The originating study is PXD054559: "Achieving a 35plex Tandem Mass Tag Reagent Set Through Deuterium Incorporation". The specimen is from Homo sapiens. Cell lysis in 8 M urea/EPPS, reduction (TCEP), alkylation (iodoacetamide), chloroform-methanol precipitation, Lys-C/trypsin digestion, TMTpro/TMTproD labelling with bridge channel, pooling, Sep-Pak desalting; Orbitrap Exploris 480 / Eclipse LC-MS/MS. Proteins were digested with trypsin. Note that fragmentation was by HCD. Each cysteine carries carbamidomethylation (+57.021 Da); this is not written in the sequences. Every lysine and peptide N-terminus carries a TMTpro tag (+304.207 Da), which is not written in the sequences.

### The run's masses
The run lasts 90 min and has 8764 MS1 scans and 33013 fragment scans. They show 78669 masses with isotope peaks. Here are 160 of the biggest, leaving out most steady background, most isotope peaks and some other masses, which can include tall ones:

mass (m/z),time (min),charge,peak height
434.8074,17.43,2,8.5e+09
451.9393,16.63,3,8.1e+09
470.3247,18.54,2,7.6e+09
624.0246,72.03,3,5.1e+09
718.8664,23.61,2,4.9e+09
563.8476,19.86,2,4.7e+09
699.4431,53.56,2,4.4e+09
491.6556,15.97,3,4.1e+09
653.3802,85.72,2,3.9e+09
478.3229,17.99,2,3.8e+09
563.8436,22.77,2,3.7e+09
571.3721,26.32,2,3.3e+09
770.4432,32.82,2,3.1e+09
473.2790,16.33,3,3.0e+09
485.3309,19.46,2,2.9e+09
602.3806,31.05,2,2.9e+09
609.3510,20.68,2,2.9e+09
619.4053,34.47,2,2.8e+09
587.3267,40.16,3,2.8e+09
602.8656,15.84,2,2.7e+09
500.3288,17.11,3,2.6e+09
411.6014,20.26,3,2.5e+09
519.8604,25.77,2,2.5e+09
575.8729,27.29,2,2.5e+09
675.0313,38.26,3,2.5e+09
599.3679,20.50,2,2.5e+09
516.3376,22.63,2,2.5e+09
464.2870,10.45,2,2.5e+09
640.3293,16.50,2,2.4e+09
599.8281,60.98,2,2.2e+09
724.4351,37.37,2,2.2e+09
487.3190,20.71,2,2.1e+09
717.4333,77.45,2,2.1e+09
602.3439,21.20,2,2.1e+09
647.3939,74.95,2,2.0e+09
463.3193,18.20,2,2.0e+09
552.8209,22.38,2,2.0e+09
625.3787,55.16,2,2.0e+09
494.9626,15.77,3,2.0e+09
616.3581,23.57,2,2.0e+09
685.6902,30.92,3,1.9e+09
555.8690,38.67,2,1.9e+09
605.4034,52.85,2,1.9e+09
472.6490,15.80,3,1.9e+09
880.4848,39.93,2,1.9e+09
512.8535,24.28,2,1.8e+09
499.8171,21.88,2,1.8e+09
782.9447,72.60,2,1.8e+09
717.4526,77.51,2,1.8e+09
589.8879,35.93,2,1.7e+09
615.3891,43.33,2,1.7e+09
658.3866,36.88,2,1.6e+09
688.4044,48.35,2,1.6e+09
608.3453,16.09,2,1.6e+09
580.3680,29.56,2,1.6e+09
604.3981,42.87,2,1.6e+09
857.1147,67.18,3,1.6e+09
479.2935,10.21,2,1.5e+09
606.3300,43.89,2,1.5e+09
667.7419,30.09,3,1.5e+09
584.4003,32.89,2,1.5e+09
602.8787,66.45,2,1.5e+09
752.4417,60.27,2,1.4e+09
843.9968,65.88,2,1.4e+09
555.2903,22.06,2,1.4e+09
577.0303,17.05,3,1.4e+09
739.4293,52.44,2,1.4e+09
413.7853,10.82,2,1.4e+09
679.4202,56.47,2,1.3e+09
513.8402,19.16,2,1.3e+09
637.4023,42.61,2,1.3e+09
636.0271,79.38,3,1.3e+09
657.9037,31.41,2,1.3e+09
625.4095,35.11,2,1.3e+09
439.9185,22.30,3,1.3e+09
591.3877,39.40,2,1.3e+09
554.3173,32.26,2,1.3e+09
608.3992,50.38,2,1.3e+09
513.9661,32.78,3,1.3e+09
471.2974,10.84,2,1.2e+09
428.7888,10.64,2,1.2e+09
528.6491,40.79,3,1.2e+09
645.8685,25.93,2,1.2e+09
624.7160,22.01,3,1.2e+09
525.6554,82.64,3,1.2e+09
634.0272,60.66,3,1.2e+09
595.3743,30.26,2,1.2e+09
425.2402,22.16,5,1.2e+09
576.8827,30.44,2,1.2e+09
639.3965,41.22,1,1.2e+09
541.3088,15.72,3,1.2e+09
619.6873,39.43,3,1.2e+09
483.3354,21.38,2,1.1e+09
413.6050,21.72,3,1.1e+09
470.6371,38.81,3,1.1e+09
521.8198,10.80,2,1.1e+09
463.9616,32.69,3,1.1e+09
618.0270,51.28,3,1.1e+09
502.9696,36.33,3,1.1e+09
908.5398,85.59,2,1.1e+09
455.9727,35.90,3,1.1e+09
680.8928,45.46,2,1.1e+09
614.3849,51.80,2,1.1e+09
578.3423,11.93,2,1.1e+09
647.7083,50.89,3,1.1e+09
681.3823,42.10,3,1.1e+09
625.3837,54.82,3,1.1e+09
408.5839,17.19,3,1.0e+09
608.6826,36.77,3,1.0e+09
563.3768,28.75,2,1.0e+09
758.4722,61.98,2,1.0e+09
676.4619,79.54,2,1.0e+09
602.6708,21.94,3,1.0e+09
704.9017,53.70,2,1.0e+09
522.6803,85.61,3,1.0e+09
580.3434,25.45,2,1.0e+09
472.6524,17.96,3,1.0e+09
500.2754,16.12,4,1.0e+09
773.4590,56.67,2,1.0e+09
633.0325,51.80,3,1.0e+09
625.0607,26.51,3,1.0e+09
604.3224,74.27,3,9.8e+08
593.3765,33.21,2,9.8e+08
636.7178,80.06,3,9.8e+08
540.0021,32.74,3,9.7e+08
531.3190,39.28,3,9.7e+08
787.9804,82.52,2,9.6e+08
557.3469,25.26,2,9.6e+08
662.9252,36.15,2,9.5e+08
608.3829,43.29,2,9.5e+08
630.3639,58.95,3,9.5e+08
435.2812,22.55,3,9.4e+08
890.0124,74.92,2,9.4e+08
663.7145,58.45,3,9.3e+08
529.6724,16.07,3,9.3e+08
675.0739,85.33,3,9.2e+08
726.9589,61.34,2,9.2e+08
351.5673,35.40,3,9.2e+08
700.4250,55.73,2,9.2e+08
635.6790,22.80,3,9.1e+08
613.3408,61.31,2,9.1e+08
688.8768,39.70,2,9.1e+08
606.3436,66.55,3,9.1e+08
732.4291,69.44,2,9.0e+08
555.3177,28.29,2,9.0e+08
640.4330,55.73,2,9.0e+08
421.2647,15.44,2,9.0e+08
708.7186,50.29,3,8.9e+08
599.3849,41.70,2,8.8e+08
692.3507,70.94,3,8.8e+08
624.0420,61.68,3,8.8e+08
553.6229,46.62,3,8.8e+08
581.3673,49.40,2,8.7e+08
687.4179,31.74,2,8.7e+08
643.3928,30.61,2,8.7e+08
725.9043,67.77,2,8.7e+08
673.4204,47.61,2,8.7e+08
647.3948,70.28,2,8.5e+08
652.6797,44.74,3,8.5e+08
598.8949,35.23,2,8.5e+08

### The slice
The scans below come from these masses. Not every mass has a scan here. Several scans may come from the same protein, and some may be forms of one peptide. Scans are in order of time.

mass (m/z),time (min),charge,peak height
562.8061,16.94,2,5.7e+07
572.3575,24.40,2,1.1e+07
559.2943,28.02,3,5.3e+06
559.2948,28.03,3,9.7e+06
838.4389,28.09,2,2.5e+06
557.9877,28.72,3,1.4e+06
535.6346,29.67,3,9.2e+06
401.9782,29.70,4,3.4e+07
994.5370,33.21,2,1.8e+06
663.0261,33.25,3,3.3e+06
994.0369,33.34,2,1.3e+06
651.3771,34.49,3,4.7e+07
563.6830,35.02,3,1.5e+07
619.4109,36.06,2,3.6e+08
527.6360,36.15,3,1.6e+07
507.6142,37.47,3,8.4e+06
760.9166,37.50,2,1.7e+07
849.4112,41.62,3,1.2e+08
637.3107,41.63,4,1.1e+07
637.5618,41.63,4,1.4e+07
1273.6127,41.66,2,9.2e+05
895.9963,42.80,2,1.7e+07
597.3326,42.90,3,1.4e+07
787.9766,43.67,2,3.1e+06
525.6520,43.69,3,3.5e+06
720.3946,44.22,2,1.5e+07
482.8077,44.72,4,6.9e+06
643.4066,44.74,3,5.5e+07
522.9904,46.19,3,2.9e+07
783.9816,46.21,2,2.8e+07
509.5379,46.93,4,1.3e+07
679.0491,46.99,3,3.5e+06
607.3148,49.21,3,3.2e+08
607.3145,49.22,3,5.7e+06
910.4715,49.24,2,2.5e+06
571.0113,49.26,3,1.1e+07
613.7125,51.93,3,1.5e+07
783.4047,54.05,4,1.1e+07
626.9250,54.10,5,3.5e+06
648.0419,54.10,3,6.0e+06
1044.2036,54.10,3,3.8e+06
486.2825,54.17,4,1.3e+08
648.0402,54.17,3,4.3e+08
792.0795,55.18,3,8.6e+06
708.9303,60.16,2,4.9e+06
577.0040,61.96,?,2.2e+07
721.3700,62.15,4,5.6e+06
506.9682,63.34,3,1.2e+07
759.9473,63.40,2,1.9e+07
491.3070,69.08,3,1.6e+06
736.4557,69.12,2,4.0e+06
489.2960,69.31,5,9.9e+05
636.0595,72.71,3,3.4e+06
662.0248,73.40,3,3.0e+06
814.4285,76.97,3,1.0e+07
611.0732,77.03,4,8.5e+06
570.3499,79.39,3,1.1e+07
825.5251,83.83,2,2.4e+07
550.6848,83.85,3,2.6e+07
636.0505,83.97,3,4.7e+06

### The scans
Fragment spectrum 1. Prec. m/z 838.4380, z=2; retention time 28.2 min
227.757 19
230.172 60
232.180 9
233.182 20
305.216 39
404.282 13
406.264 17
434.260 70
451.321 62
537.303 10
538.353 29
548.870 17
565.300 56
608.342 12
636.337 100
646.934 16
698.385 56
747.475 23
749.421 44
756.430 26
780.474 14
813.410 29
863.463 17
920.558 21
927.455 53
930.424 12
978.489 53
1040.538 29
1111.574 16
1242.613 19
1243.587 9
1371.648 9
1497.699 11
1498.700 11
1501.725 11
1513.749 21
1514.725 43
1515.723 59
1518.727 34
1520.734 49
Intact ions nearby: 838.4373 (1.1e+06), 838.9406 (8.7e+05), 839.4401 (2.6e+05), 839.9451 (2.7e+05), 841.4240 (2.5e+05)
Assignments: y1 (451.321), y2 (538.353), y3 (698.385), y4 (813.410), y5 (927.455), y6 (1040.538), y7 (1111.574), y8 (1242.613), b1 (434.260), b2 (565.300), b3 (636.337), b4 (749.421), b5 (863.463), b6 (978.489), a1 (406.264), a2 (537.303), a3 (608.342), whole tag (305.216)
Proposed peptides:
1) EMAINDCSK	99%
Source protein: Tetratricopeptide repeat protein 1 (TTC1, Q99614)

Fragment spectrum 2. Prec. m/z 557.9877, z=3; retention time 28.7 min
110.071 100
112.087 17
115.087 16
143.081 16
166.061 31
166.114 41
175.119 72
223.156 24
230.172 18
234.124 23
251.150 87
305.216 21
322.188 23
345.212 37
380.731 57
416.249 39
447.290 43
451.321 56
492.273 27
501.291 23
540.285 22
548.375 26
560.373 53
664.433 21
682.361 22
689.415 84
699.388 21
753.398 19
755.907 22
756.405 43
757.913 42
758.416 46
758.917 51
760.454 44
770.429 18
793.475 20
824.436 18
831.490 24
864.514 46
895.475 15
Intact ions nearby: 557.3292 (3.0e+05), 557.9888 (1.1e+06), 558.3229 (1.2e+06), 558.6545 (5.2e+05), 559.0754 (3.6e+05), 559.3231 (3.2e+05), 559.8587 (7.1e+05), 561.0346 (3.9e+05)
Assignments: none
Proposed peptides: unassigned

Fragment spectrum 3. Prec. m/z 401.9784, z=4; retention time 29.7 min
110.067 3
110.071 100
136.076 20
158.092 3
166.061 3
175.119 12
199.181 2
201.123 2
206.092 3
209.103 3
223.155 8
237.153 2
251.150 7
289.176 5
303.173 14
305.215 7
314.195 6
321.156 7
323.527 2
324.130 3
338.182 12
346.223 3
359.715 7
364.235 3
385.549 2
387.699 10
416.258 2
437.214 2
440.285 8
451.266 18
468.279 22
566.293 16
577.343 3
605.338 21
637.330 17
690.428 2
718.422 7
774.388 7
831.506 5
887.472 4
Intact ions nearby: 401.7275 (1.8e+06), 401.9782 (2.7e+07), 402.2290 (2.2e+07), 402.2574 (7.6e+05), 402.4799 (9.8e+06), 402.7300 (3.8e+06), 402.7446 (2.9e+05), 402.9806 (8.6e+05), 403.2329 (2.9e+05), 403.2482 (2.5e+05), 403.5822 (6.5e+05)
Assignments: y1 (175.119), y2 (338.182), y3 (451.266), y4 (566.293), y5 (637.330), y6 (774.388), y6(2+) (387.699), y7 (887.472), b1 (468.279), b2 (605.338), b2(2+) (303.173), b3 (718.422), b3(2+) (359.715), b4 (831.506), b4(2+) (416.258), b5(3+) (323.527), b7(3+) (385.549), y1-NH3 (158.092), y2-NH3 (321.156), a1 (440.285), a2 (577.343), a3 (690.428), internal HA (209.103), internal HI-CO (223.155), internal HI (251.150), internal HAD (324.130), internal HII (364.235), internal IHAD (437.214), immonium H (110.071), immonium Y (136.076), whole tag (305.215)
Proposed peptides:
1) YHIIHADIYR	99%
Source protein: Methionine--tRNA ligase, cytoplasmic (MARS1, P56192)

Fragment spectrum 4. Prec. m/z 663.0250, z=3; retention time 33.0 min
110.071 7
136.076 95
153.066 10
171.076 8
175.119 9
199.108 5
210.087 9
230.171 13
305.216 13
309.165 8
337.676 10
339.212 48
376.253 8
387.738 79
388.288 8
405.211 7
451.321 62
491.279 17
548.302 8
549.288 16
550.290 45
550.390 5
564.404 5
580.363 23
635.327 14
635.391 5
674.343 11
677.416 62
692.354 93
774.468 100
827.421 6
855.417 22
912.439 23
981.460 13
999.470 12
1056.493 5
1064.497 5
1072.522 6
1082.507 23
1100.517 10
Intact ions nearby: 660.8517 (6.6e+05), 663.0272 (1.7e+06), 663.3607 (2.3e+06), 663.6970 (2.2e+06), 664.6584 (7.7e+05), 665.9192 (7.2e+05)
Assignments: y1 (451.321), y2 (580.363), y3 (677.416), y3(2+) (339.212), y4 (774.468), y4(2+) (387.738), b1 (376.253), b2 (491.279), b3 (548.302), b4 (635.327), b5 (692.354), b6 (855.417), b7 (912.439), b8 (999.470), b9 (1100.517), b5-H2O (674.343), b8-H2O (981.460), b9-H2O (1082.507), a6 (827.421), a9 (1072.522), immonium Y (136.076), whole tag (305.216)
Proposed peptides:
1) ADGSGYGSTLPPEK	99%
Source protein: Afadin (AFDN, P55196)

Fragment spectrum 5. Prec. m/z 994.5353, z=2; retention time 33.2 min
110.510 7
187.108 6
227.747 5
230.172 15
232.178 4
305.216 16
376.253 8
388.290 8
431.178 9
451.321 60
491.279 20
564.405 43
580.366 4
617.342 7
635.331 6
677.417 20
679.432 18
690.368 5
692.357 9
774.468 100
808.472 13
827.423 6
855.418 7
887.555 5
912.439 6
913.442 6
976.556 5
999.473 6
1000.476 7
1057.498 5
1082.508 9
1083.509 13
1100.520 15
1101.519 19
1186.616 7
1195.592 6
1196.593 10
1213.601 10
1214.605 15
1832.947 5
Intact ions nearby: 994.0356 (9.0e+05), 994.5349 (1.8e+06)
Assignments: y1 (451.321), y2 (580.366), y3 (677.417), y4 (774.468), y5 (887.555), b1 (376.253), b2 (491.279), b4 (635.331), b5 (692.357), b6 (855.418), b7 (912.439), b8 (999.473), b9 (1100.520), b10 (1213.601), b9-H2O (1082.508), b10-H2O (1195.592), a6 (827.423), whole tag (305.216), b7 isotope (913.442), b8 isotope (1000.476), b9-H2O isotope (1083.509), b9 isotope (1101.519), b10-H2O isotope (1196.593), b10 isotope (1214.605)
Proposed peptides:
1) ADGSGYGSTLPPEK via the M+1 peak	99%
Source protein: Afadin (AFDN, P55196)

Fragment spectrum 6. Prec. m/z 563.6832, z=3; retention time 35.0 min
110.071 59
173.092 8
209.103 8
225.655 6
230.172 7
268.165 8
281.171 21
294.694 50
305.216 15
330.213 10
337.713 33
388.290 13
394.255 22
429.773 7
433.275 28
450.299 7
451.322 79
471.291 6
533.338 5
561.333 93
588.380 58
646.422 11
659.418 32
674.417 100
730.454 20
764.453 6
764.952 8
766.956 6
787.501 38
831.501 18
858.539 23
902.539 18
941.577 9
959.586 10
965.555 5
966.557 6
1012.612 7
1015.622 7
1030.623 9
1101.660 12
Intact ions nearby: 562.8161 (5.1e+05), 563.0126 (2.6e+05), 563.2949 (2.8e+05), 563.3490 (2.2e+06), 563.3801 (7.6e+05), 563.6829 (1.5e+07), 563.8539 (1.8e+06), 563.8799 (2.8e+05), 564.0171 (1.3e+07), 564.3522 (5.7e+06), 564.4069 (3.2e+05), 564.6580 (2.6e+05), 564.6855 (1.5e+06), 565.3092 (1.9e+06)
Assignments: y1 (451.322), y2 (588.380), y2(2+) (294.694), y3 (659.418), y3(2+) (330.213), y4 (730.454), y5 (831.501), y6 (902.539), y7 (1015.622), b1 (433.275), b2 (561.333), b3 (674.417), b4 (787.501), b5 (858.539), b6 (959.586), b7 (1030.623), b8 (1101.660), b6-H2O (941.577), b7-H2O (1012.612), a2 (533.338), a3 (646.422), internal AT (173.092), internal AH (209.103), immonium H (110.071), whole tag (305.216)
Proposed peptides:
1) QQLLATAAHK	99%
Source protein: ATP-dependent DNA helicase Q5 (RECQL5, O94762)

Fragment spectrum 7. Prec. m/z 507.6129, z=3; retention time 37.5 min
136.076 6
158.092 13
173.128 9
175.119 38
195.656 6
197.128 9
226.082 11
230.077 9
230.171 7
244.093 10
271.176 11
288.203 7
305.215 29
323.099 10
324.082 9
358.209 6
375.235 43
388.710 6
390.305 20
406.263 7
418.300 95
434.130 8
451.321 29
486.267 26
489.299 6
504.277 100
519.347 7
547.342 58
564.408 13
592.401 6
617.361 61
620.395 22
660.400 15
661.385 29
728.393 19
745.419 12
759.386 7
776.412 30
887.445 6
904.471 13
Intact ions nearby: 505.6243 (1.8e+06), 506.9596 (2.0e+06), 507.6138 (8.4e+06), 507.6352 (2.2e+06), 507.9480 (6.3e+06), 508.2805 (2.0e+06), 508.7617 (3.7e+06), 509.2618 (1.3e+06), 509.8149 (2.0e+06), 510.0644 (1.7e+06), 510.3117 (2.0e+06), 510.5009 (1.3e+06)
Assignments: y1 (175.119), y2 (288.203), y3 (375.235), y4 (504.277), y5 (617.361), y6 (745.419), b1 (418.300), b2 (547.342), b3 (661.385), b4 (776.412), b5 (904.471), y1-NH3 (158.092), y2-NH3 (271.176), y3-NH3 (358.209), y4-H2O (486.267), y6-NH3 (728.393), b4-NH3 (759.386), b5-NH3 (887.445), a1 (390.305), a2 (519.347), internal EN-H2O (226.082), internal ND (230.077), internal EN (244.093), whole tag (305.215)
Proposed peptides:
1) LENDQIESLR	99%
Source protein: Methionine--tRNA ligase, cytoplasmic (MARS1, P56192)

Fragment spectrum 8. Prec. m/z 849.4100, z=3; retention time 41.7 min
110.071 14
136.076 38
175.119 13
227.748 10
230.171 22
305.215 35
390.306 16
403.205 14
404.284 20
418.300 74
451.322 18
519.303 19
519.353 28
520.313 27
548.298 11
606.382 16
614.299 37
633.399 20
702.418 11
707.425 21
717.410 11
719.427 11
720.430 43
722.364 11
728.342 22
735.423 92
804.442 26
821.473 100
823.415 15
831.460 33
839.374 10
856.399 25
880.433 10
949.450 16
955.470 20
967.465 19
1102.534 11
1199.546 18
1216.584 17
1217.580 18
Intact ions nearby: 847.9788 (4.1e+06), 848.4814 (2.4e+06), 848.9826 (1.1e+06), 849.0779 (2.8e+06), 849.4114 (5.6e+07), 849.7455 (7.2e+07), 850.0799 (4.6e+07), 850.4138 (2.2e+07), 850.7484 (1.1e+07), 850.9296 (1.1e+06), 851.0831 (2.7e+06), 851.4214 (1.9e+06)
Assignments: y1 (175.119), y3 (403.205), y5 (614.299), y6 (728.342), y7 (856.399), y8 (955.470), y9 (1102.534), y10 (1216.584), b2 (548.298), b4 (722.364), b5 (823.415), b6 (880.433), b7 (967.465), y7-NH3 (839.374), b7-H2O (949.450), b9-H2O (1199.546), immonium Y (136.076), whole tag (305.215), y10 isotope (1217.580)
Proposed peptides:
1) QDSSTGSYSINFVQNPNNNR	99%
Source protein: Tetratricopeptide repeat protein 1 (TTC1, Q99614)

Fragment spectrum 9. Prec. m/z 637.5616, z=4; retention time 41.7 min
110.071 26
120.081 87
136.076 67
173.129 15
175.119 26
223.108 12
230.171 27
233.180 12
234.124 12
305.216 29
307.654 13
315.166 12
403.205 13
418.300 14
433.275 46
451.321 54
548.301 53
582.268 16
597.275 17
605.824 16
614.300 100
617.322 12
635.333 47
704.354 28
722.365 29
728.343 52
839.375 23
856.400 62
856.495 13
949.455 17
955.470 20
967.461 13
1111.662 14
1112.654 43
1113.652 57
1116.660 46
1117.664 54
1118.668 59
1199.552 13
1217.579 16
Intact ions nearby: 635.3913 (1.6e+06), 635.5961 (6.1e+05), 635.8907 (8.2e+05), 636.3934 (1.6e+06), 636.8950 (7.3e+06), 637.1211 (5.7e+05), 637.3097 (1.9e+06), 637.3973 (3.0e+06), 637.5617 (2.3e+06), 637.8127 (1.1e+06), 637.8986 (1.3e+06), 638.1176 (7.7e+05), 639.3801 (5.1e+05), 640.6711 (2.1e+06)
Assignments: y1 (175.119), y3 (403.205), y5 (614.300), y5(2+) (307.654), y6 (728.343), y7 (856.400), y8 (955.470), b1 (433.275), b2 (548.301), b3 (635.333), b4 (722.365), b7 (967.461), y5-NH3 (597.275), y7-NH3 (839.375), b3-H2O (617.322), b4-H2O (704.354), b7-H2O (949.455), b9-H2O (1199.552), internal SIN (315.166), immonium F (120.081), immonium Y (136.076), whole tag (305.216)
Proposed peptides:
1) QDSSTGSYSINFVQNPNNNR via the M+1 peak	98%
Source protein: Tetratricopeptide repeat protein 1 (TTC1, Q99614)

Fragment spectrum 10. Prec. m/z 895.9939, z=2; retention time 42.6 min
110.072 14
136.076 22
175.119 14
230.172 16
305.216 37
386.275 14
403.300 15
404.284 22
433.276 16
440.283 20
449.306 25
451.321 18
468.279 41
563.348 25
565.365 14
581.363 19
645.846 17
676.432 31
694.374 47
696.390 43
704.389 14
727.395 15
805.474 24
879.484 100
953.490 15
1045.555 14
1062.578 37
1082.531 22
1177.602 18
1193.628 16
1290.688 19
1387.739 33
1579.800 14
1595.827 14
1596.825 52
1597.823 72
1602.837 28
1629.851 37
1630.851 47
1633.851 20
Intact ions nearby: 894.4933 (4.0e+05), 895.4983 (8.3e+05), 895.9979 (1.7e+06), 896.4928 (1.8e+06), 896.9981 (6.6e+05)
Assignments: y1 (451.321), y2 (565.365), b1 (468.279), b2 (581.363), b2-H2O (563.348), a1 (440.283), immonium Y (136.076), whole tag (305.216)
Proposed peptides:
1) YLSEVASGDNK	15%
2) QVAAVGQEPQ(deam)VFGR	10%
3) QVAAVGQ(deam)EPQVFGR	5%
4) something else	70%
Source protein: 14-3-3 protein beta/alpha (YWHAB, P31946), if the peptide is right

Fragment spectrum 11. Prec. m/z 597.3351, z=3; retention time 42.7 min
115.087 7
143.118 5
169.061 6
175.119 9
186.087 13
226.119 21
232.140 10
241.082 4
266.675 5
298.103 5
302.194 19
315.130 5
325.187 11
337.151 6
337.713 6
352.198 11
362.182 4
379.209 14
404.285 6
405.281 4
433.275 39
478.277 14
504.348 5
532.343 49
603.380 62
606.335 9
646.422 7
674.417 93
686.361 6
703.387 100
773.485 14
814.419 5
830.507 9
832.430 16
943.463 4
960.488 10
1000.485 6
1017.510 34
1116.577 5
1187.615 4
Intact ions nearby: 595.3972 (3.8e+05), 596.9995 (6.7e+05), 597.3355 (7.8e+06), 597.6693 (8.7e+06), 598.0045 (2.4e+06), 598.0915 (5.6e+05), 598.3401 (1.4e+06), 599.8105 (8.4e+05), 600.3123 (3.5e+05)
Assignments: y1 (175.119), y2 (232.140), y3 (379.209), y4 (478.277), y5 (606.335), y6 (703.387), y6(2+) (352.198), y7 (832.430), y8 (960.488), y9 (1017.510), y10 (1116.577), y11 (1187.615), b1 (433.275), b2 (532.343), b3 (603.380), b4 (674.417), b5 (773.485), b6 (830.507), y3-NH3 (362.182), y6-NH3 (686.361), y7-H2O (814.419), y8-NH3 (943.463), y9-NH3 (1000.485), a1 (405.281), a2 (504.348), a4 (646.422), internal GQ (186.087), internal PQ (226.119), internal GQE (315.130), internal PQV (325.187)
Proposed peptides:
1) QVAAVGQEPQVFGR	99%
Source protein: Antigen peptide transporter 1 (TAP1, Q03518)

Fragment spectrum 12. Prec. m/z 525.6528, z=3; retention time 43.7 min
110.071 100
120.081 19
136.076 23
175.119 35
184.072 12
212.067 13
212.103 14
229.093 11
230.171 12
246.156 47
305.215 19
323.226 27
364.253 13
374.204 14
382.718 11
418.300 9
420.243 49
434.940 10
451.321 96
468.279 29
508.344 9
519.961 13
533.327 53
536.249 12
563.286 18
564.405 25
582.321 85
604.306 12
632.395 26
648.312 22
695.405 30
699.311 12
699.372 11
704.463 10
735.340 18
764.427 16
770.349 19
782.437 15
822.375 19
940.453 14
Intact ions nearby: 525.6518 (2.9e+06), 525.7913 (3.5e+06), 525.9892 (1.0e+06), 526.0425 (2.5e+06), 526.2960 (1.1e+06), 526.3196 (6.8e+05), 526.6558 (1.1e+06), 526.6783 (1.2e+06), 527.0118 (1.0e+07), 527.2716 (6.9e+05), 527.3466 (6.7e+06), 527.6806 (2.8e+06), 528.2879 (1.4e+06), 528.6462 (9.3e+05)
Assignments: y1 (451.321), y2 (564.405), b1 (468.279), b2 (582.321), b3 (695.405), b4 (782.437), y4-H2O (704.463), b4-H2O (764.427), immonium Y (136.076), whole tag (305.215)
Proposed peptides:
1) YNLSAGTIK	99%
Source protein: Mis18-binding protein 1 (MIS18BP1, Q6P0N0)

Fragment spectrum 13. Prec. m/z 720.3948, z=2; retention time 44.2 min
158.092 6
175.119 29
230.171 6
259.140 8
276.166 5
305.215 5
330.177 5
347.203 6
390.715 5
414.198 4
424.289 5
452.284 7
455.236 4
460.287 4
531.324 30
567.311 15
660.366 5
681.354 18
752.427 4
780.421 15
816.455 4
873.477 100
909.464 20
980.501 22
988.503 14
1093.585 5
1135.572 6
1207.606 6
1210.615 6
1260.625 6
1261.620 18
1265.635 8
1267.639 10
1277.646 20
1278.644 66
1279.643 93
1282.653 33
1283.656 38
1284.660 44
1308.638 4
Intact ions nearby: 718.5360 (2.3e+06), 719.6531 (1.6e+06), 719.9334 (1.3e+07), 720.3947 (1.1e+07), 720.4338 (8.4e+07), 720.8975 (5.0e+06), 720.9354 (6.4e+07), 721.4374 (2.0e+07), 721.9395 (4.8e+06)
Assignments: y1 (175.119), y2 (276.166), y3 (347.203), y4 (460.287), y5 (531.324), y6 (660.366), y8 (816.455), y9 (873.477), y10 (988.503), b1 (452.284), b2 (567.311), b4 (681.354), b5 (780.421), b6 (909.464), b7 (980.501), b8 (1093.585), y1-NH3 (158.092), y2-NH3 (259.140), y3-NH3 (330.177), a1 (424.289), a5 (752.427), whole tag (305.215)
Proposed peptides:
1) FDGGVEAIATR	99%
Source protein: Mannosyl-oligosaccharide 1,2-alpha-mannosidase IA (MAN1A1, P33908)

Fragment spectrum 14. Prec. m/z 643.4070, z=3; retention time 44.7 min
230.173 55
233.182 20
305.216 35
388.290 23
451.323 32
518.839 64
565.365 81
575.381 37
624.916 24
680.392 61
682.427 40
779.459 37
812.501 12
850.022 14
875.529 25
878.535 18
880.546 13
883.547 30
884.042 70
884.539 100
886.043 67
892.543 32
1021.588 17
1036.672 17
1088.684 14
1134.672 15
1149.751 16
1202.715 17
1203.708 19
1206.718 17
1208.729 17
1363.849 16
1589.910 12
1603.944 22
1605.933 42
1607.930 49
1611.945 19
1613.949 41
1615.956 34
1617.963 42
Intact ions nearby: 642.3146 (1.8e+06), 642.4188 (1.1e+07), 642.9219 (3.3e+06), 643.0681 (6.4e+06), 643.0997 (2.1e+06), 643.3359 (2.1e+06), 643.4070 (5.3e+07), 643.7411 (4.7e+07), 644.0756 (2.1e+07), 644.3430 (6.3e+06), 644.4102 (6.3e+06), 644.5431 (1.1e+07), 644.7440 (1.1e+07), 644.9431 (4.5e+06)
Assignments: y1 (451.323), y2 (565.365), y3 (680.392), y4 (779.459), y5 (892.543), y6 (1021.588), y7 (1134.672), b4 (1036.672), b4(2+) (518.839), b5 (1149.751), b5(2+) (575.381), b6(2+) (624.916), b7 (1363.849), b7(2+) (682.427), whole tag (305.216)
Proposed peptides:
1) GKLELVDNK	99%
Source protein: Serine/threonine-protein kinase PRP4 homolog (PRP4K, Q13523)

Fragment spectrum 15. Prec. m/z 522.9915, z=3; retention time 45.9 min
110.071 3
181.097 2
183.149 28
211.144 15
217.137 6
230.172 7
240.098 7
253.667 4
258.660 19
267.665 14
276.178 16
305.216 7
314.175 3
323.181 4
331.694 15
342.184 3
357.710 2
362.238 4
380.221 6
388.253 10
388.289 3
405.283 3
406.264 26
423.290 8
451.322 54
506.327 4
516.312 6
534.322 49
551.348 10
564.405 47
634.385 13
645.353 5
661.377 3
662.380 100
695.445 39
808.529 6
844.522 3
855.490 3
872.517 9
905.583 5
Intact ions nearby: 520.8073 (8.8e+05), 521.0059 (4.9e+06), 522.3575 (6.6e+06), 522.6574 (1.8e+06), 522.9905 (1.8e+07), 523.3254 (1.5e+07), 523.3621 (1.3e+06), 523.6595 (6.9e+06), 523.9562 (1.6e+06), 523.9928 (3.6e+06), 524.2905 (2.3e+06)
Assignments: y1 (451.322), y2 (564.405), y3 (695.445), y4 (808.529), y5 (905.583), b1 (406.264), b2 (534.322), b3 (662.380), b5 (872.517), b2-H2O (516.312), b3-NH3 (645.353), b5-NH3 (855.490), a2 (506.327), a3 (634.385), a5 (844.522), internal PL-CO (183.149), internal PL (211.144), internal PLM (342.184), whole tag (305.216)
Proposed peptides:
1) TQQPLMLK	99%
Source protein: Tubulin-specific chaperone E (TBCE, Q15813)

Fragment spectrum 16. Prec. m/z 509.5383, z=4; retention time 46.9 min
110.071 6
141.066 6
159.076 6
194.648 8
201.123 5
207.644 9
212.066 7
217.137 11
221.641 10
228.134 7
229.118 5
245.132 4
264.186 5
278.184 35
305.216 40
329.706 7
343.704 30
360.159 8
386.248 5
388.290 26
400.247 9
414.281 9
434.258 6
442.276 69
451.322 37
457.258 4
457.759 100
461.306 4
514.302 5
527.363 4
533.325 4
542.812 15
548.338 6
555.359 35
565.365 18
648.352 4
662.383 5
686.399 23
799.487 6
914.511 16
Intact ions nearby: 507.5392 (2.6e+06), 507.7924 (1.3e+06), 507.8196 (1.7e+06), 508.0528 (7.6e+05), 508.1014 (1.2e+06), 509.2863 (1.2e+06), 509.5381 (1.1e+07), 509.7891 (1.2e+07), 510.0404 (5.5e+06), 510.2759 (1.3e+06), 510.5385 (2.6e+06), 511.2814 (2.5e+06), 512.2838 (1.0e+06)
Assignments: y1 (451.322), y2 (565.365), b1 (442.276), b1(2+) (221.641), b2 (555.359), b2(2+) (278.184), b3 (686.399), b3(2+) (343.704), b4 (799.487), b4(2+) (400.247), b5 (914.511), b5(2+) (457.759), b6(2+) (514.302), b7(2+) (542.812), y2-NH3 (548.338), y3-NH3 (662.383), a1 (414.281), a2 (527.363), internal GT-H2O (141.066), internal GT (159.076), internal ID-CO (201.123), internal IM-CO (217.137), internal ID (229.118), internal IM (245.132), internal MID (360.159), immonium H (110.071), whole tag (305.216)
Proposed peptides:
1) HIMIDLGTGNNNK	99%
Source protein: Thioredoxin-like protein 4A (TXNL4A, P83876)

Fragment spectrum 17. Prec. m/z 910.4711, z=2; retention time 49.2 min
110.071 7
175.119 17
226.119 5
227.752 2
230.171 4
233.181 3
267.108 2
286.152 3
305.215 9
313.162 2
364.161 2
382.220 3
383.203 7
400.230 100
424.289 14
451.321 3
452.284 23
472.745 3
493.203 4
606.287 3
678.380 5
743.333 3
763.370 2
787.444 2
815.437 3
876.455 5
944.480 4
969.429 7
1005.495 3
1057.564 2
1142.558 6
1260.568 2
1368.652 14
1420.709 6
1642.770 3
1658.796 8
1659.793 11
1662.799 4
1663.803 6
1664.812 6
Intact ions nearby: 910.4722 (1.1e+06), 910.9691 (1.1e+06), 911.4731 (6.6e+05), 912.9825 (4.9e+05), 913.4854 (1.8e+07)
Assignments: y1 (175.119), y3 (400.230), y6 (763.370), y7 (876.455), y8 (1005.495), y9 (1142.558), y11 (1368.652), b1 (452.284), b3 (678.380), b4 (815.437), b5 (944.480), b6 (1057.564), b9 (1420.709), y2-NH3 (286.152), y3-H2O (382.220), y3-NH3 (383.203), a1 (424.289), a4 (787.444), internal PQ (226.119), internal EH (267.108), internal PEH (364.161), internal PEHE (493.203), internal PEHEL (606.287), immonium H (110.071), whole tag (305.215)
Proposed peptides:
1) FPEHELTFDPQR	99%
Source protein: Hypoxia up-regulated protein 1 (HYOU1, Q9Y4L1)

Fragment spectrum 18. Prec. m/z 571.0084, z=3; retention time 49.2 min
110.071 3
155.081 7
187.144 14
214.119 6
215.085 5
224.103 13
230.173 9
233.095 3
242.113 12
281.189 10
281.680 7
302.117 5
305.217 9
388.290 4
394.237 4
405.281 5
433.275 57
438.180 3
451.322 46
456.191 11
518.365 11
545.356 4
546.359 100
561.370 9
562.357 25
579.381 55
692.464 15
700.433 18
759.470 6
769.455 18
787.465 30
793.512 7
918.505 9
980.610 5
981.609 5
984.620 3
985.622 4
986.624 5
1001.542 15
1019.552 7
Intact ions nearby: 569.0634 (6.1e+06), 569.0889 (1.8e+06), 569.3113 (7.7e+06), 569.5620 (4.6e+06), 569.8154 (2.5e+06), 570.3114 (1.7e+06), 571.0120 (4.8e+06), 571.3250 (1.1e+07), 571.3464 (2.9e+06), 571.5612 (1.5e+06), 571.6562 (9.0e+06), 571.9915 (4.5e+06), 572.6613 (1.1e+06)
Assignments: y1 (451.322), y2 (579.381), y3 (692.464), y4 (793.512), b1 (433.275), b2 (546.359), b4 (700.433), b5 (787.465), b6 (918.505), b7 (1019.552), y2-H2O (561.370), y2-NH3 (562.357), y2-NH3(2+) (281.680), b5-H2O (769.455), b7-H2O (1001.542), a1 (405.281), a2 (518.365), a5 (759.470), internal PG (155.081), internal MT-H2O (215.085), internal PGS-H2O (224.103), internal MT (233.095), internal PGS (242.113), whole tag (305.217)
Proposed peptides:
1) QLPGSMTIQK	99%
Source protein: Tubulin-specific chaperone E (TBCE, Q15813)

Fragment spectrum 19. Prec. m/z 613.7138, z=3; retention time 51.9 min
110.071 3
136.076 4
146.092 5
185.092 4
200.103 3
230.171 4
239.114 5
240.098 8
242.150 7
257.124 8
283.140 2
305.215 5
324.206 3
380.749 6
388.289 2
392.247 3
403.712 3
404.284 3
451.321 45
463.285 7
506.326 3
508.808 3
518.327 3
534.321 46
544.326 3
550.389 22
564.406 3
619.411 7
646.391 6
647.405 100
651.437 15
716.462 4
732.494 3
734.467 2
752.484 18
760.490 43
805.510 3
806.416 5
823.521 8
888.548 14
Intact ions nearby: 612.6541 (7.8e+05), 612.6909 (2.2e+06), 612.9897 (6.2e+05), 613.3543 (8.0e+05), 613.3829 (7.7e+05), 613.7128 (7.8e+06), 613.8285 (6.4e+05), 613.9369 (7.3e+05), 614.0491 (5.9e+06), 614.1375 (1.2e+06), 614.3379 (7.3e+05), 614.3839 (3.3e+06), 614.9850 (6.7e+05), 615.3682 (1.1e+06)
Assignments: none
Proposed peptides: not identified

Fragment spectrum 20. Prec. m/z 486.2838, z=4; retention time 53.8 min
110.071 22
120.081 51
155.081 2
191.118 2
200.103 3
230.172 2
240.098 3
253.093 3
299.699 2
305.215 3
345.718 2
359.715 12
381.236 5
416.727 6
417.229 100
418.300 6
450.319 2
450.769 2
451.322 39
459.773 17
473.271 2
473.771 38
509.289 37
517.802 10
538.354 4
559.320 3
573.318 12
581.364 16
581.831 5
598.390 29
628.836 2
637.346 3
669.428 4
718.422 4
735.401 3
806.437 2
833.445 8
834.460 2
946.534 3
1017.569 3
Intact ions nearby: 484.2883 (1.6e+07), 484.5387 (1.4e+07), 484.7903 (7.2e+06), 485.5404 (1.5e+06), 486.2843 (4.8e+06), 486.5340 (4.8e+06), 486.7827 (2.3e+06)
Assignments: y1 (451.322), y2 (598.390), y2(2+) (299.699), y3 (669.428), b1 (418.300), b2 (581.364), b3 (718.422), b3(2+) (359.715), b4 (833.445), b4(2+) (417.229), b5 (946.534), b5(2+) (473.771), b6 (1017.569), b6(2+) (509.289), b7(2+) (573.318), b8(2+) (637.346), b8-NH3(2+) (628.836), internal AQ (200.103), internal HD (253.093), immonium H (110.071), immonium F (120.081), whole tag (305.215)
Proposed peptides:
1) LYHDIAQQAFK	99%
Source protein: Eukaryotic translation initiation factor 3 subunit A (EIF3A, Q14152)

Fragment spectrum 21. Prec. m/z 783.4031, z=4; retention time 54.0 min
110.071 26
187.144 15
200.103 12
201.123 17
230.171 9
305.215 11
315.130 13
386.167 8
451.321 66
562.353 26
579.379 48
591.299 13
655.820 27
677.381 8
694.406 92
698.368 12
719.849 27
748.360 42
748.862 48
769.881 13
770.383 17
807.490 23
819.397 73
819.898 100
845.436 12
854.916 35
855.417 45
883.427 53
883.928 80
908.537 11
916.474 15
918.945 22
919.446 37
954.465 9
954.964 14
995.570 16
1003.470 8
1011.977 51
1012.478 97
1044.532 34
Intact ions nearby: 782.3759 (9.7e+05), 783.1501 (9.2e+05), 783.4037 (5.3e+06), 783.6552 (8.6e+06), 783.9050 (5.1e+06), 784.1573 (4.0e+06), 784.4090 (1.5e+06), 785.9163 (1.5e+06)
Assignments: y1 (451.321), y2 (579.379), y3 (694.406), y4 (807.490), y5 (908.537), y6 (995.570), b3 (698.368), b4 (845.436), b5 (916.474), b6 (1044.532), b7(2+) (591.299), b8(2+) (655.820), b9(2+) (719.849), b10(2+) (748.360), b12(2+) (819.397), b13(2+) (854.916), b14(2+) (883.427), b15(2+) (918.945), b16(2+) (954.465), b17(2+) (1011.977), y2-NH3 (562.353), y3-NH3 (677.381), b17-NH3(2+) (1003.470), internal AQ (200.103), internal IS (201.123), internal EQG (315.130), internal EQGA (386.167), immonium H (110.071), whole tag (305.215), b10(2+) isotope (748.862), b12(2+) isotope (819.898), b13(2+) isotope (855.417), b14(2+) isotope (883.928), b15(2+) isotope (919.446), b16(2+) isotope (954.964), b17(2+) isotope (1012.478)
Proposed peptides:
1) TEYFAQHEQGAAAGAADISTLDQK	99%
Source protein: HAUS augmin-like complex subunit 7 (HAUS7, Q99871)

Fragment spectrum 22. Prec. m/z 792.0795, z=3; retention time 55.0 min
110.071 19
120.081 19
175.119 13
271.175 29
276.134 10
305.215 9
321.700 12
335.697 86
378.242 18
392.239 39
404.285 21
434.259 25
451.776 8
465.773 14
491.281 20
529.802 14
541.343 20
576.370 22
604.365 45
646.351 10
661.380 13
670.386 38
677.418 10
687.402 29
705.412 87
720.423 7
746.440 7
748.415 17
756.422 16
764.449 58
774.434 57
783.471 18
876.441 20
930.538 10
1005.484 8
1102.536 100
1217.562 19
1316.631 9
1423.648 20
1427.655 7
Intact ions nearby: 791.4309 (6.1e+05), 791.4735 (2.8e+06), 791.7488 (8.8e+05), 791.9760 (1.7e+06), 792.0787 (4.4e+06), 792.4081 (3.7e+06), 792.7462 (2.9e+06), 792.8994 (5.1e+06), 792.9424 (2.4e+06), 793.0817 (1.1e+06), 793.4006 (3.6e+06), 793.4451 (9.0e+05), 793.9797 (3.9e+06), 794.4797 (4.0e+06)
Assignments: y1 (175.119), y5 (646.351), y7 (876.441), y8 (1005.484), y9 (1102.536), y10 (1217.562), y11 (1316.631), b1 (404.285), b2 (541.343), b2(2+) (271.175), b3 (670.386), b3(2+) (335.697), b4 (783.471), b4(2+) (392.239), b5 (930.538), b5(2+) (465.773), b6(2+) (529.802), internal FQ (276.134), immonium H (110.071), immonium F (120.081), whole tag (305.215)
Proposed peptides:
1) VHEIFQVDPETEQEITR	99%
Source protein: Envoplakin (EVPL, Q92817)

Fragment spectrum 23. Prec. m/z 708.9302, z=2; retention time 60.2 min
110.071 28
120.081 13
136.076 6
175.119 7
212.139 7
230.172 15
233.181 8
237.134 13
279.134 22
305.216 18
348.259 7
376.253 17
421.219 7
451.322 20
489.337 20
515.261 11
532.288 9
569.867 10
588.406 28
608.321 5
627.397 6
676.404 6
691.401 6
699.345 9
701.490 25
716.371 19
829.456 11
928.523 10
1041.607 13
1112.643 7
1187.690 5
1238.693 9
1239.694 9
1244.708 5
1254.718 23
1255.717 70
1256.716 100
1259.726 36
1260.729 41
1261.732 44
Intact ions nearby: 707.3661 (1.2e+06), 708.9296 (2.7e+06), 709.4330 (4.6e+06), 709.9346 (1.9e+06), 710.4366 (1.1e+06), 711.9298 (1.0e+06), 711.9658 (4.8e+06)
Assignments: y2 (279.134), y4 (532.288), y6 (716.371), y7 (829.456), y8 (928.523), y9 (1041.607), b1 (376.253), b2 (489.337), b3 (588.406), b4 (701.490), b8(2+) (569.867), y4-NH3 (515.261), y6-NH3 (699.345), a1 (348.259), immonium Y (136.076), whole tag (305.216)
Proposed peptides:
1) ALVLPSPRPY	99%
Source protein: DNA ligase 1 (LIG1, P18858)

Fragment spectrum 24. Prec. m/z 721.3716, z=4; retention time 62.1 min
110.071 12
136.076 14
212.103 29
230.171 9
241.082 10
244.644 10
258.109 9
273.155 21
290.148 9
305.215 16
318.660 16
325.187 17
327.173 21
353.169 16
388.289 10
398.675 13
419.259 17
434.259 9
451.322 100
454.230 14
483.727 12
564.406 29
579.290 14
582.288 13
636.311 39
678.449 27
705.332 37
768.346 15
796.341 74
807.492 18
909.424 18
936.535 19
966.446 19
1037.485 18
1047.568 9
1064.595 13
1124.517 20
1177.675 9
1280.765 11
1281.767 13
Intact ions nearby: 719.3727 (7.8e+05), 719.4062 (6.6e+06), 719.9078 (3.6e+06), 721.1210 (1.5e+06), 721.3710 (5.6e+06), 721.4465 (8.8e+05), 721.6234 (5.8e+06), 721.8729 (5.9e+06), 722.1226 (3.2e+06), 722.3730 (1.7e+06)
Assignments: y1 (451.322), y2 (564.406), y3 (678.449), y4 (807.492), y5 (936.535), y6 (1064.595), y7 (1177.675), b1 (419.259), b2 (579.290), b3 (636.311), b4 (796.341), b5 (909.424), b6 (966.446), b7 (1037.485), b8 (1124.517), y6-NH3 (1047.568), a4 (768.346), internal PN (212.103), internal EQ (258.109), internal PNL (325.187), internal PNLE (454.230), internal PNLEQ (582.288), whole tag (305.215)
Proposed peptides:
1) NCGCLGASPNLEQLQEENLK	99%
Source protein: Arginine--tRNA ligase, cytoplasmic (RARS1, P54136)

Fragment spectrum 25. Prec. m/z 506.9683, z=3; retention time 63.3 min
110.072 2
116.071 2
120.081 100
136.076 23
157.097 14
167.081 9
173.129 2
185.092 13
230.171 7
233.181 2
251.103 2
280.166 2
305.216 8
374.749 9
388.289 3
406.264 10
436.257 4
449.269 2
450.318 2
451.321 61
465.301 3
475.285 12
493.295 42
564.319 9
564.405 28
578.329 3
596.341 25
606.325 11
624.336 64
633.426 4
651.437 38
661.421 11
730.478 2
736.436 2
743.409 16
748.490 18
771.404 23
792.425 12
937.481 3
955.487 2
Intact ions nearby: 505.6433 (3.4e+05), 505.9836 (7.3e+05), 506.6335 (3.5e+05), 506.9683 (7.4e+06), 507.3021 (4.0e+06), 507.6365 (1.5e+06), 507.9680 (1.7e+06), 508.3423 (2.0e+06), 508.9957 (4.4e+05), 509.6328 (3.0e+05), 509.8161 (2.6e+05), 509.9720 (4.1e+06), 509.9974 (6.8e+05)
Assignments: y1 (451.321), y2 (564.405), y3 (651.437), y4 (748.490), y4(2+) (374.749), b1 (406.264), b2 (493.295), b3 (624.336), b4 (771.404), b6 (955.487), y3-H2O (633.426), y4-H2O (730.478), b2-H2O (475.285), b3-H2O (606.325), b6-H2O (937.481), a2 (465.301), a3 (596.341), a4 (743.409), internal PS-CO (157.097), internal PS-H2O (167.081), internal PS (185.092), immonium F (120.081), whole tag (305.216)
Proposed peptides:
1) TSMFPSLK	99%
Source protein: Tubulin-specific chaperone E (TBCE, Q15813)

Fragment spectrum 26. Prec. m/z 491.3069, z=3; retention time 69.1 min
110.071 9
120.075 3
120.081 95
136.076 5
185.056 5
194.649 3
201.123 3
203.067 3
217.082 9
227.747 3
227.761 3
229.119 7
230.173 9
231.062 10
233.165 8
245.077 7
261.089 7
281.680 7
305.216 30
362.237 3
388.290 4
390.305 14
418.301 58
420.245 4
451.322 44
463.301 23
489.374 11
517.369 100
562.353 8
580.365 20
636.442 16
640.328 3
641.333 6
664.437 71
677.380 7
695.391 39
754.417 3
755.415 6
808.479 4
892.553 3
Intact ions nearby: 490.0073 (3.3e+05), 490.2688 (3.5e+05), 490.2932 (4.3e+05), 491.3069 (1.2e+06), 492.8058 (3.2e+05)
Assignments: y1 (451.322), y2 (580.365), y3 (695.391), y4 (808.479), b1 (418.301), b2 (517.369), b3 (664.437), b5 (892.553), y2-H2O (562.353), y2-H2O(2+) (281.680), y3-H2O (677.380), a1 (390.305), a2 (489.374), a3 (636.442), internal ID-CO (201.123), internal DE-CO (217.082), internal ID (229.119), internal DE (245.077), immonium F (120.081), whole tag (305.216)
Proposed peptides:
1) LVFIDEK	99%
Source protein: WD repeat-containing protein 19 (WDR19, Q8NEZ3)

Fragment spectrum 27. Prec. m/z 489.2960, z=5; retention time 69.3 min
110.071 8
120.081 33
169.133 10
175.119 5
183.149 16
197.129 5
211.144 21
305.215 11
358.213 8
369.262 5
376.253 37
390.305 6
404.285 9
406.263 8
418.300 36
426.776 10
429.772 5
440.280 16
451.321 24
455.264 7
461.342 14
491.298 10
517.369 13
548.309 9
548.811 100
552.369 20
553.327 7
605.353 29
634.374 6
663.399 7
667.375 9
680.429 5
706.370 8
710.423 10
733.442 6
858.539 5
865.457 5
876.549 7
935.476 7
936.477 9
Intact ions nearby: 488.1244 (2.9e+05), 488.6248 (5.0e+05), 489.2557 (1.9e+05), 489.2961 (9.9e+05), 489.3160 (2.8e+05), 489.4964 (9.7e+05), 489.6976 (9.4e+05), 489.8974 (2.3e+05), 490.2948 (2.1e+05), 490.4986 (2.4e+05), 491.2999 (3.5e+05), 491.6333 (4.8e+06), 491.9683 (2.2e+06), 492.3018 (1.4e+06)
Assignments: y1 (451.321), y2 (552.369), y3 (680.429), y5 (876.549), b1(2+) (369.262), b2(2+) (426.776), b3(2+) (491.298), b4(2+) (548.811), b5(2+) (605.353), b7(2+) (710.423), y3-NH3 (663.399), y5-H2O (858.539), y5-H2O(2+) (429.772), internal PV-CO (169.133), internal IP-CO (183.149), internal PV (197.129), internal IP (211.144), internal PLF (358.213), internal PLFP (455.264), immonium F (120.081), whole tag (305.215)
Proposed peptides:
1) KDEDIPLFPVQTK	99%
Source protein: ATP-dependent RNA helicase DDX24 (DDX24, Q9GZR7)

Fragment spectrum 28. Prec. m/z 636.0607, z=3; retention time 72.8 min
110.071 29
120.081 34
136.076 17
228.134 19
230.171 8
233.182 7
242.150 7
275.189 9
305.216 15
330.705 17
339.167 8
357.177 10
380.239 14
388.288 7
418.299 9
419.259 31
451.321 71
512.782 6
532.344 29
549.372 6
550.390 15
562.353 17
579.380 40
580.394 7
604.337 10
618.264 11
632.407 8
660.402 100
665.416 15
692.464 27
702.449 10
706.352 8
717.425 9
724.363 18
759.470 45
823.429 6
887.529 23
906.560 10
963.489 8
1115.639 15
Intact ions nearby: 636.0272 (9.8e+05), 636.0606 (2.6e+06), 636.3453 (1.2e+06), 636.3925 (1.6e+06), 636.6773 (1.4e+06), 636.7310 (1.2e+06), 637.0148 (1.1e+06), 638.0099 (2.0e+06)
Assignments: y1 (451.321), y2 (579.380), y3 (692.464), y5 (906.560), b1 (419.259), b2 (532.344), b3 (660.402), b4 (759.470), b5 (887.529), b7 (1115.639), y2-NH3 (562.353), a3 (632.407), internal QV (228.134), internal LQ (242.150), internal QID (357.177), whole tag (305.216)
Proposed peptides:
1) NLQVQIDVLQK	99%
Source protein: Envoplakin (EVPL, Q92817)

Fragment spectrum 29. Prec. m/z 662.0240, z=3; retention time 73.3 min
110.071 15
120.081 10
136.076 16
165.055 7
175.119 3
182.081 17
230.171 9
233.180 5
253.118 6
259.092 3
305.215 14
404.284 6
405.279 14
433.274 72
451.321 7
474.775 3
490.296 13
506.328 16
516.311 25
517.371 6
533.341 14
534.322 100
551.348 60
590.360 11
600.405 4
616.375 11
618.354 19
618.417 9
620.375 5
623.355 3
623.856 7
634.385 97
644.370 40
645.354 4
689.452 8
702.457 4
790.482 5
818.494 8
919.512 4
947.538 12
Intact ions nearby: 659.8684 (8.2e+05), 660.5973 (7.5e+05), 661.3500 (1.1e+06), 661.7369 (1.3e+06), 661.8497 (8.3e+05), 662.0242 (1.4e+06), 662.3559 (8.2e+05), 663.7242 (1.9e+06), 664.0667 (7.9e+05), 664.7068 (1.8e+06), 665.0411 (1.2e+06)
Assignments: y1 (182.081), y2 (253.118), b1 (404.284), b2 (517.371), b3 (618.417), b4 (689.452), b5 (818.494), b6 (947.538), b3-H2O (600.405), immonium Y (136.076), whole tag (305.215)
Proposed peptides:
1) VLTAEELNAAQTSVAY	90%
Source protein: Arginine--tRNA ligase, cytoplasmic (RARS1, P54136)

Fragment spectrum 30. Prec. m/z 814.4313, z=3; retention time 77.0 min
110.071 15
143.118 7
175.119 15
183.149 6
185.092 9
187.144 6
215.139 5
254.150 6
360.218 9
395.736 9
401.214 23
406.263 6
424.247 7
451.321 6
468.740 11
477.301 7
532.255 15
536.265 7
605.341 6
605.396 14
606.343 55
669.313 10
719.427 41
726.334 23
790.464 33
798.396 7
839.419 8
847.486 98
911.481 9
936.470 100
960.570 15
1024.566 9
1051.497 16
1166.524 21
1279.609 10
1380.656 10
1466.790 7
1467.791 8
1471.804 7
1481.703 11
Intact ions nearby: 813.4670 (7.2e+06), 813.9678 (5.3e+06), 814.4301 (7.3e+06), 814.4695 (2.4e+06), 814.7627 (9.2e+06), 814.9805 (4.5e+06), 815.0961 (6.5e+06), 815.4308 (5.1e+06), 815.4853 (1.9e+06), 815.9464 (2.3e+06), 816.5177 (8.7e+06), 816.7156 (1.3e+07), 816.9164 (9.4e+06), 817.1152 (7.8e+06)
Assignments: y1 (175.119), y3 (401.214), y4 (532.255), y5 (669.313), y6 (726.334), y7 (839.419), y8 (936.470), y8(2+) (468.740), y9 (1051.497), y10 (1166.524), y11 (1279.609), y12 (1380.656), y13 (1481.703), b1 (406.263), b2 (477.301), b3 (606.343), b4 (719.427), b5 (790.464), b6 (847.486), b7 (960.570), internal IT-CO (187.144), internal IT (215.139), internal PLGHM (536.265), immonium H (110.071)
Proposed peptides:
1) TAELAGITTLDDPLGHMPER	99%
Source protein: Myeloid differentiation primary response protein MyD88 (MYD88, Q99836)

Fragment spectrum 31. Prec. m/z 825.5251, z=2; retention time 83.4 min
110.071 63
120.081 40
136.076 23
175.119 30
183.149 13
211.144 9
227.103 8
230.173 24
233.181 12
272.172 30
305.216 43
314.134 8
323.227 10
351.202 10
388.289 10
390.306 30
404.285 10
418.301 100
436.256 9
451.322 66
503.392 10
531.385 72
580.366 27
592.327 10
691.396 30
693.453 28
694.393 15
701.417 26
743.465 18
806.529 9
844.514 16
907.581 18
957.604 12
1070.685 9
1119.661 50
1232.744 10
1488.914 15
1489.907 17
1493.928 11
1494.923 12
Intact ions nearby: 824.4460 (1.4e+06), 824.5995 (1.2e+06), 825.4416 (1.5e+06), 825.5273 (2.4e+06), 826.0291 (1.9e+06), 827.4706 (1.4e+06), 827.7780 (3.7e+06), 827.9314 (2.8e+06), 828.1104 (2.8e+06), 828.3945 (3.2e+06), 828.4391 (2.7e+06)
Assignments: y1 (451.322), y2 (580.366), y3 (693.453), y4 (806.529), y5 (907.581), y7 (1119.661), y8 (1232.744), b1 (418.301), b2 (531.385), b4 (743.465), b5 (844.514), b6 (957.604), b7 (1070.685), a1 (390.306), a2 (503.392), internal LP-CO (183.149), internal LP (211.144), internal PDT (314.134), whole tag (305.216)
Proposed peptides:
1) LLPDTILEK	99%
Source protein: U3 small nucleolar RNA-associated protein NOL7 (NOL7, Q9UMY1)

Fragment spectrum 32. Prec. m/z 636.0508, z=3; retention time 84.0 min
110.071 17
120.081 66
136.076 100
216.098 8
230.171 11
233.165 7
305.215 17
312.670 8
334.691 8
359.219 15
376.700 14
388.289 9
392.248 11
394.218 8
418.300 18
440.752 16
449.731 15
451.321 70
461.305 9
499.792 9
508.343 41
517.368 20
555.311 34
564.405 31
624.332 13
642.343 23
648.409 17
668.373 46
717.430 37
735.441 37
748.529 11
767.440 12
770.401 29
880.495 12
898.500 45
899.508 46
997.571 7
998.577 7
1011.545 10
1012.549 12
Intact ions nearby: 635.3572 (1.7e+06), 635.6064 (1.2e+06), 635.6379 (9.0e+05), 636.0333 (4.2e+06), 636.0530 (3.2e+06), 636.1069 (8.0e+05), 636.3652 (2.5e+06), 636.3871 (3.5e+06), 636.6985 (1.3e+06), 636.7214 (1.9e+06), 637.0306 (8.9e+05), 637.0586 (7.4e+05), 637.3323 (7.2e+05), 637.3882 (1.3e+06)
Assignments: y1 (451.321), y2 (564.405), y4 (748.529), b1 (392.248), b2 (555.311), b3 (642.343), b4 (770.401), b6 (1011.545), b3-H2O (624.332), internal SQ (216.098), immonium F (120.081), immonium Y (136.076), whole tag (305.215), b6 isotope (1012.549)
Proposed peptides:
1) SYSQQLFLALK	99%
Source protein: Serine/threonine-protein kinase PRP4 homolog (PRP4K, Q13523)

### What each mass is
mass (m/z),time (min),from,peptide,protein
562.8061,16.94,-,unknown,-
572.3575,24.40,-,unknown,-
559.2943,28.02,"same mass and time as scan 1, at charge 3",EMAINDCSK,TTC1
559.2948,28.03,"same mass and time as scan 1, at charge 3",EMAINDCSK,TTC1
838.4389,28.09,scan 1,EMAINDCSK,TTC1
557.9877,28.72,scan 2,unknown,-
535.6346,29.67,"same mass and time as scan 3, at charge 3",YHIIHADIYR,MARS1
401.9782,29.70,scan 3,YHIIHADIYR,MARS1
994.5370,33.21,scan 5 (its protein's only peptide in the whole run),ADGSGYGSTLPPEK via the M+1 peak,AFDN (rests on one peptide)
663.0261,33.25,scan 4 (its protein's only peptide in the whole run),ADGSGYGSTLPPEK,AFDN (rests on one peptide)
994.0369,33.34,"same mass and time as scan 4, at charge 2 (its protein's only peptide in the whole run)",ADGSGYGSTLPPEK,AFDN (rests on one peptide)
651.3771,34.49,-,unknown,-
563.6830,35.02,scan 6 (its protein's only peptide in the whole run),QQLLATAAHK,RECQL5 (rests on one peptide)
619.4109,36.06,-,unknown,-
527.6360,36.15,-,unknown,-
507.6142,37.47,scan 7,LENDQIESLR,MARS1
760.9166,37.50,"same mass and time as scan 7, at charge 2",LENDQIESLR,MARS1
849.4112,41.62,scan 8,QDSSTGSYSINFVQNPNNNR,TTC1
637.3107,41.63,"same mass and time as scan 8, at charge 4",QDSSTGSYSINFVQNPNNNR,TTC1
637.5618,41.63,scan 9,QDSSTGSYSINFVQNPNNNR via the M+1 peak,TTC1
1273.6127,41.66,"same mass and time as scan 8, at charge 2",QDSSTGSYSINFVQNPNNNR,TTC1
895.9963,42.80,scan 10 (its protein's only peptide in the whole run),YLSEVASGDNK (only a guess),"YWHAB, if the peptide is right (rests on one peptide)"
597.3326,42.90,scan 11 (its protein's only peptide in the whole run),QVAAVGQEPQVFGR,TAP1 (rests on one peptide)
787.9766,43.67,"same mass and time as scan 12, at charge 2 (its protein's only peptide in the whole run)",YNLSAGTIK,MIS18BP1 (rests on one peptide)
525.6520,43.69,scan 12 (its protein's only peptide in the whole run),YNLSAGTIK,MIS18BP1 (rests on one peptide)
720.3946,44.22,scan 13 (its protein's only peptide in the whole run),FDGGVEAIATR,MAN1A1 (rests on one peptide)
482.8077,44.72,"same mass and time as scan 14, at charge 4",GKLELVDNK,PRP4K
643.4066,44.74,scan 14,GKLELVDNK,PRP4K
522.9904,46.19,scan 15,TQQPLMLK,TBCE
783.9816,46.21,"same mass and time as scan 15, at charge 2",TQQPLMLK,TBCE
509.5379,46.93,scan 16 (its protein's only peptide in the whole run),HIMIDLGTGNNNK,TXNL4A (rests on one peptide)
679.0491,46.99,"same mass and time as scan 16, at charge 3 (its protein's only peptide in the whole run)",HIMIDLGTGNNNK,TXNL4A (rests on one peptide)
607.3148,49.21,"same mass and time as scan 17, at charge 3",FPEHELTFDPQR,HYOU1
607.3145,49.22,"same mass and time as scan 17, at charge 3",FPEHELTFDPQR,HYOU1
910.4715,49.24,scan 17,FPEHELTFDPQR,HYOU1
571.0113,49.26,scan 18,QLPGSMTIQK,TBCE
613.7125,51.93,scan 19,unknown,-
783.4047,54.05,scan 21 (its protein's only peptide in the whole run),TEYFAQHEQGAAAGAADISTLDQK,HAUS7 (rests on one peptide)
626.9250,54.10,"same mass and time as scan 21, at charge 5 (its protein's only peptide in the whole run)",TEYFAQHEQGAAAGAADISTLDQK,HAUS7 (rests on one peptide)
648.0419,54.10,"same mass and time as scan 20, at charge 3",LYHDIAQQAFK,EIF3A
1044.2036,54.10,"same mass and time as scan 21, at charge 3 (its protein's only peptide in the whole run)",TEYFAQHEQGAAAGAADISTLDQK,HAUS7 (rests on one peptide)
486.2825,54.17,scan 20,LYHDIAQQAFK,EIF3A
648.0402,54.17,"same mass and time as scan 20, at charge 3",LYHDIAQQAFK,EIF3A
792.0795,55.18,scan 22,VHEIFQVDPETEQEITR,EVPL
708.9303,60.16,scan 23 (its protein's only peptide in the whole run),ALVLPSPRPY,LIG1 (rests on one peptide)
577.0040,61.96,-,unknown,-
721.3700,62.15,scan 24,NCGCLGASPNLEQLQEENLK,RARS1
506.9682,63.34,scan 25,TSMFPSLK,TBCE
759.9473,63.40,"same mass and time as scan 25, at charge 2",TSMFPSLK,TBCE
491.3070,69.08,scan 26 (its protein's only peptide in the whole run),LVFIDEK,WDR19 (rests on one peptide)
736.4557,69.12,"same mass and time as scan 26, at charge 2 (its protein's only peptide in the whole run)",LVFIDEK,WDR19 (rests on one peptide)
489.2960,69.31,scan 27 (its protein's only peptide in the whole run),KDEDIPLFPVQTK,DDX24 (rests on one peptide)
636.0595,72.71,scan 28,NLQVQIDVLQK,EVPL
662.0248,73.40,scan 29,VLTAEELNAAQTSVAY,RARS1
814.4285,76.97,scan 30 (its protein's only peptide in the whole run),TAELAGITTLDDPLGHMPER,MYD88 (rests on one peptide)
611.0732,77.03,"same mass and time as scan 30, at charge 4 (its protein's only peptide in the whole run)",TAELAGITTLDDPLGHMPER,MYD88 (rests on one peptide)
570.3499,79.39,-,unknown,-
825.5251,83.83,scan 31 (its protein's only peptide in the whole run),LLPDTILEK,NOL7 (rests on one peptide)
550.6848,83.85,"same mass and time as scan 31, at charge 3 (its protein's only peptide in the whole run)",LLPDTILEK,NOL7 (rests on one peptide)
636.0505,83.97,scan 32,SYSQQLFLALK,PRP4K

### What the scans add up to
- Scans 1, 8 and 9: 2 peptides of Tetratricopeptide repeat protein 1 (TTC1, Q99614). These scans cover residues 172-180 and 273-292 of its 292 residues.
- Scans 3 and 7: 2 peptides of Methionine--tRNA ligase, cytoplasmic (MARS1, P56192). These scans cover residues 336-345 and 805-814 of its 900 residues.
- Scans 14 and 32: 2 peptides of Serine/threonine-protein kinase PRP4 homolog (PRP4K, Q13523). These scans cover residues 169-177 and 794-804 of its 1007 residues.
- Scans 15, 18 and 25: 3 peptides of Tubulin-specific chaperone E (TBCE, Q15813). These scans cover residues 303-310, 435-442 and 464-473 of its 527 residues.
- Scans 22 and 28: 2 peptides of Envoplakin (EVPL, Q92817). These scans cover residues 1196-1212 and 1501-1511 of its 2033 residues.
- Scans 24 and 29: 2 peptides of Arginine--tRNA ligase, cytoplasmic (RARS1, P54136). These scans cover residues 31-50 and 485-500 of its 660 residues.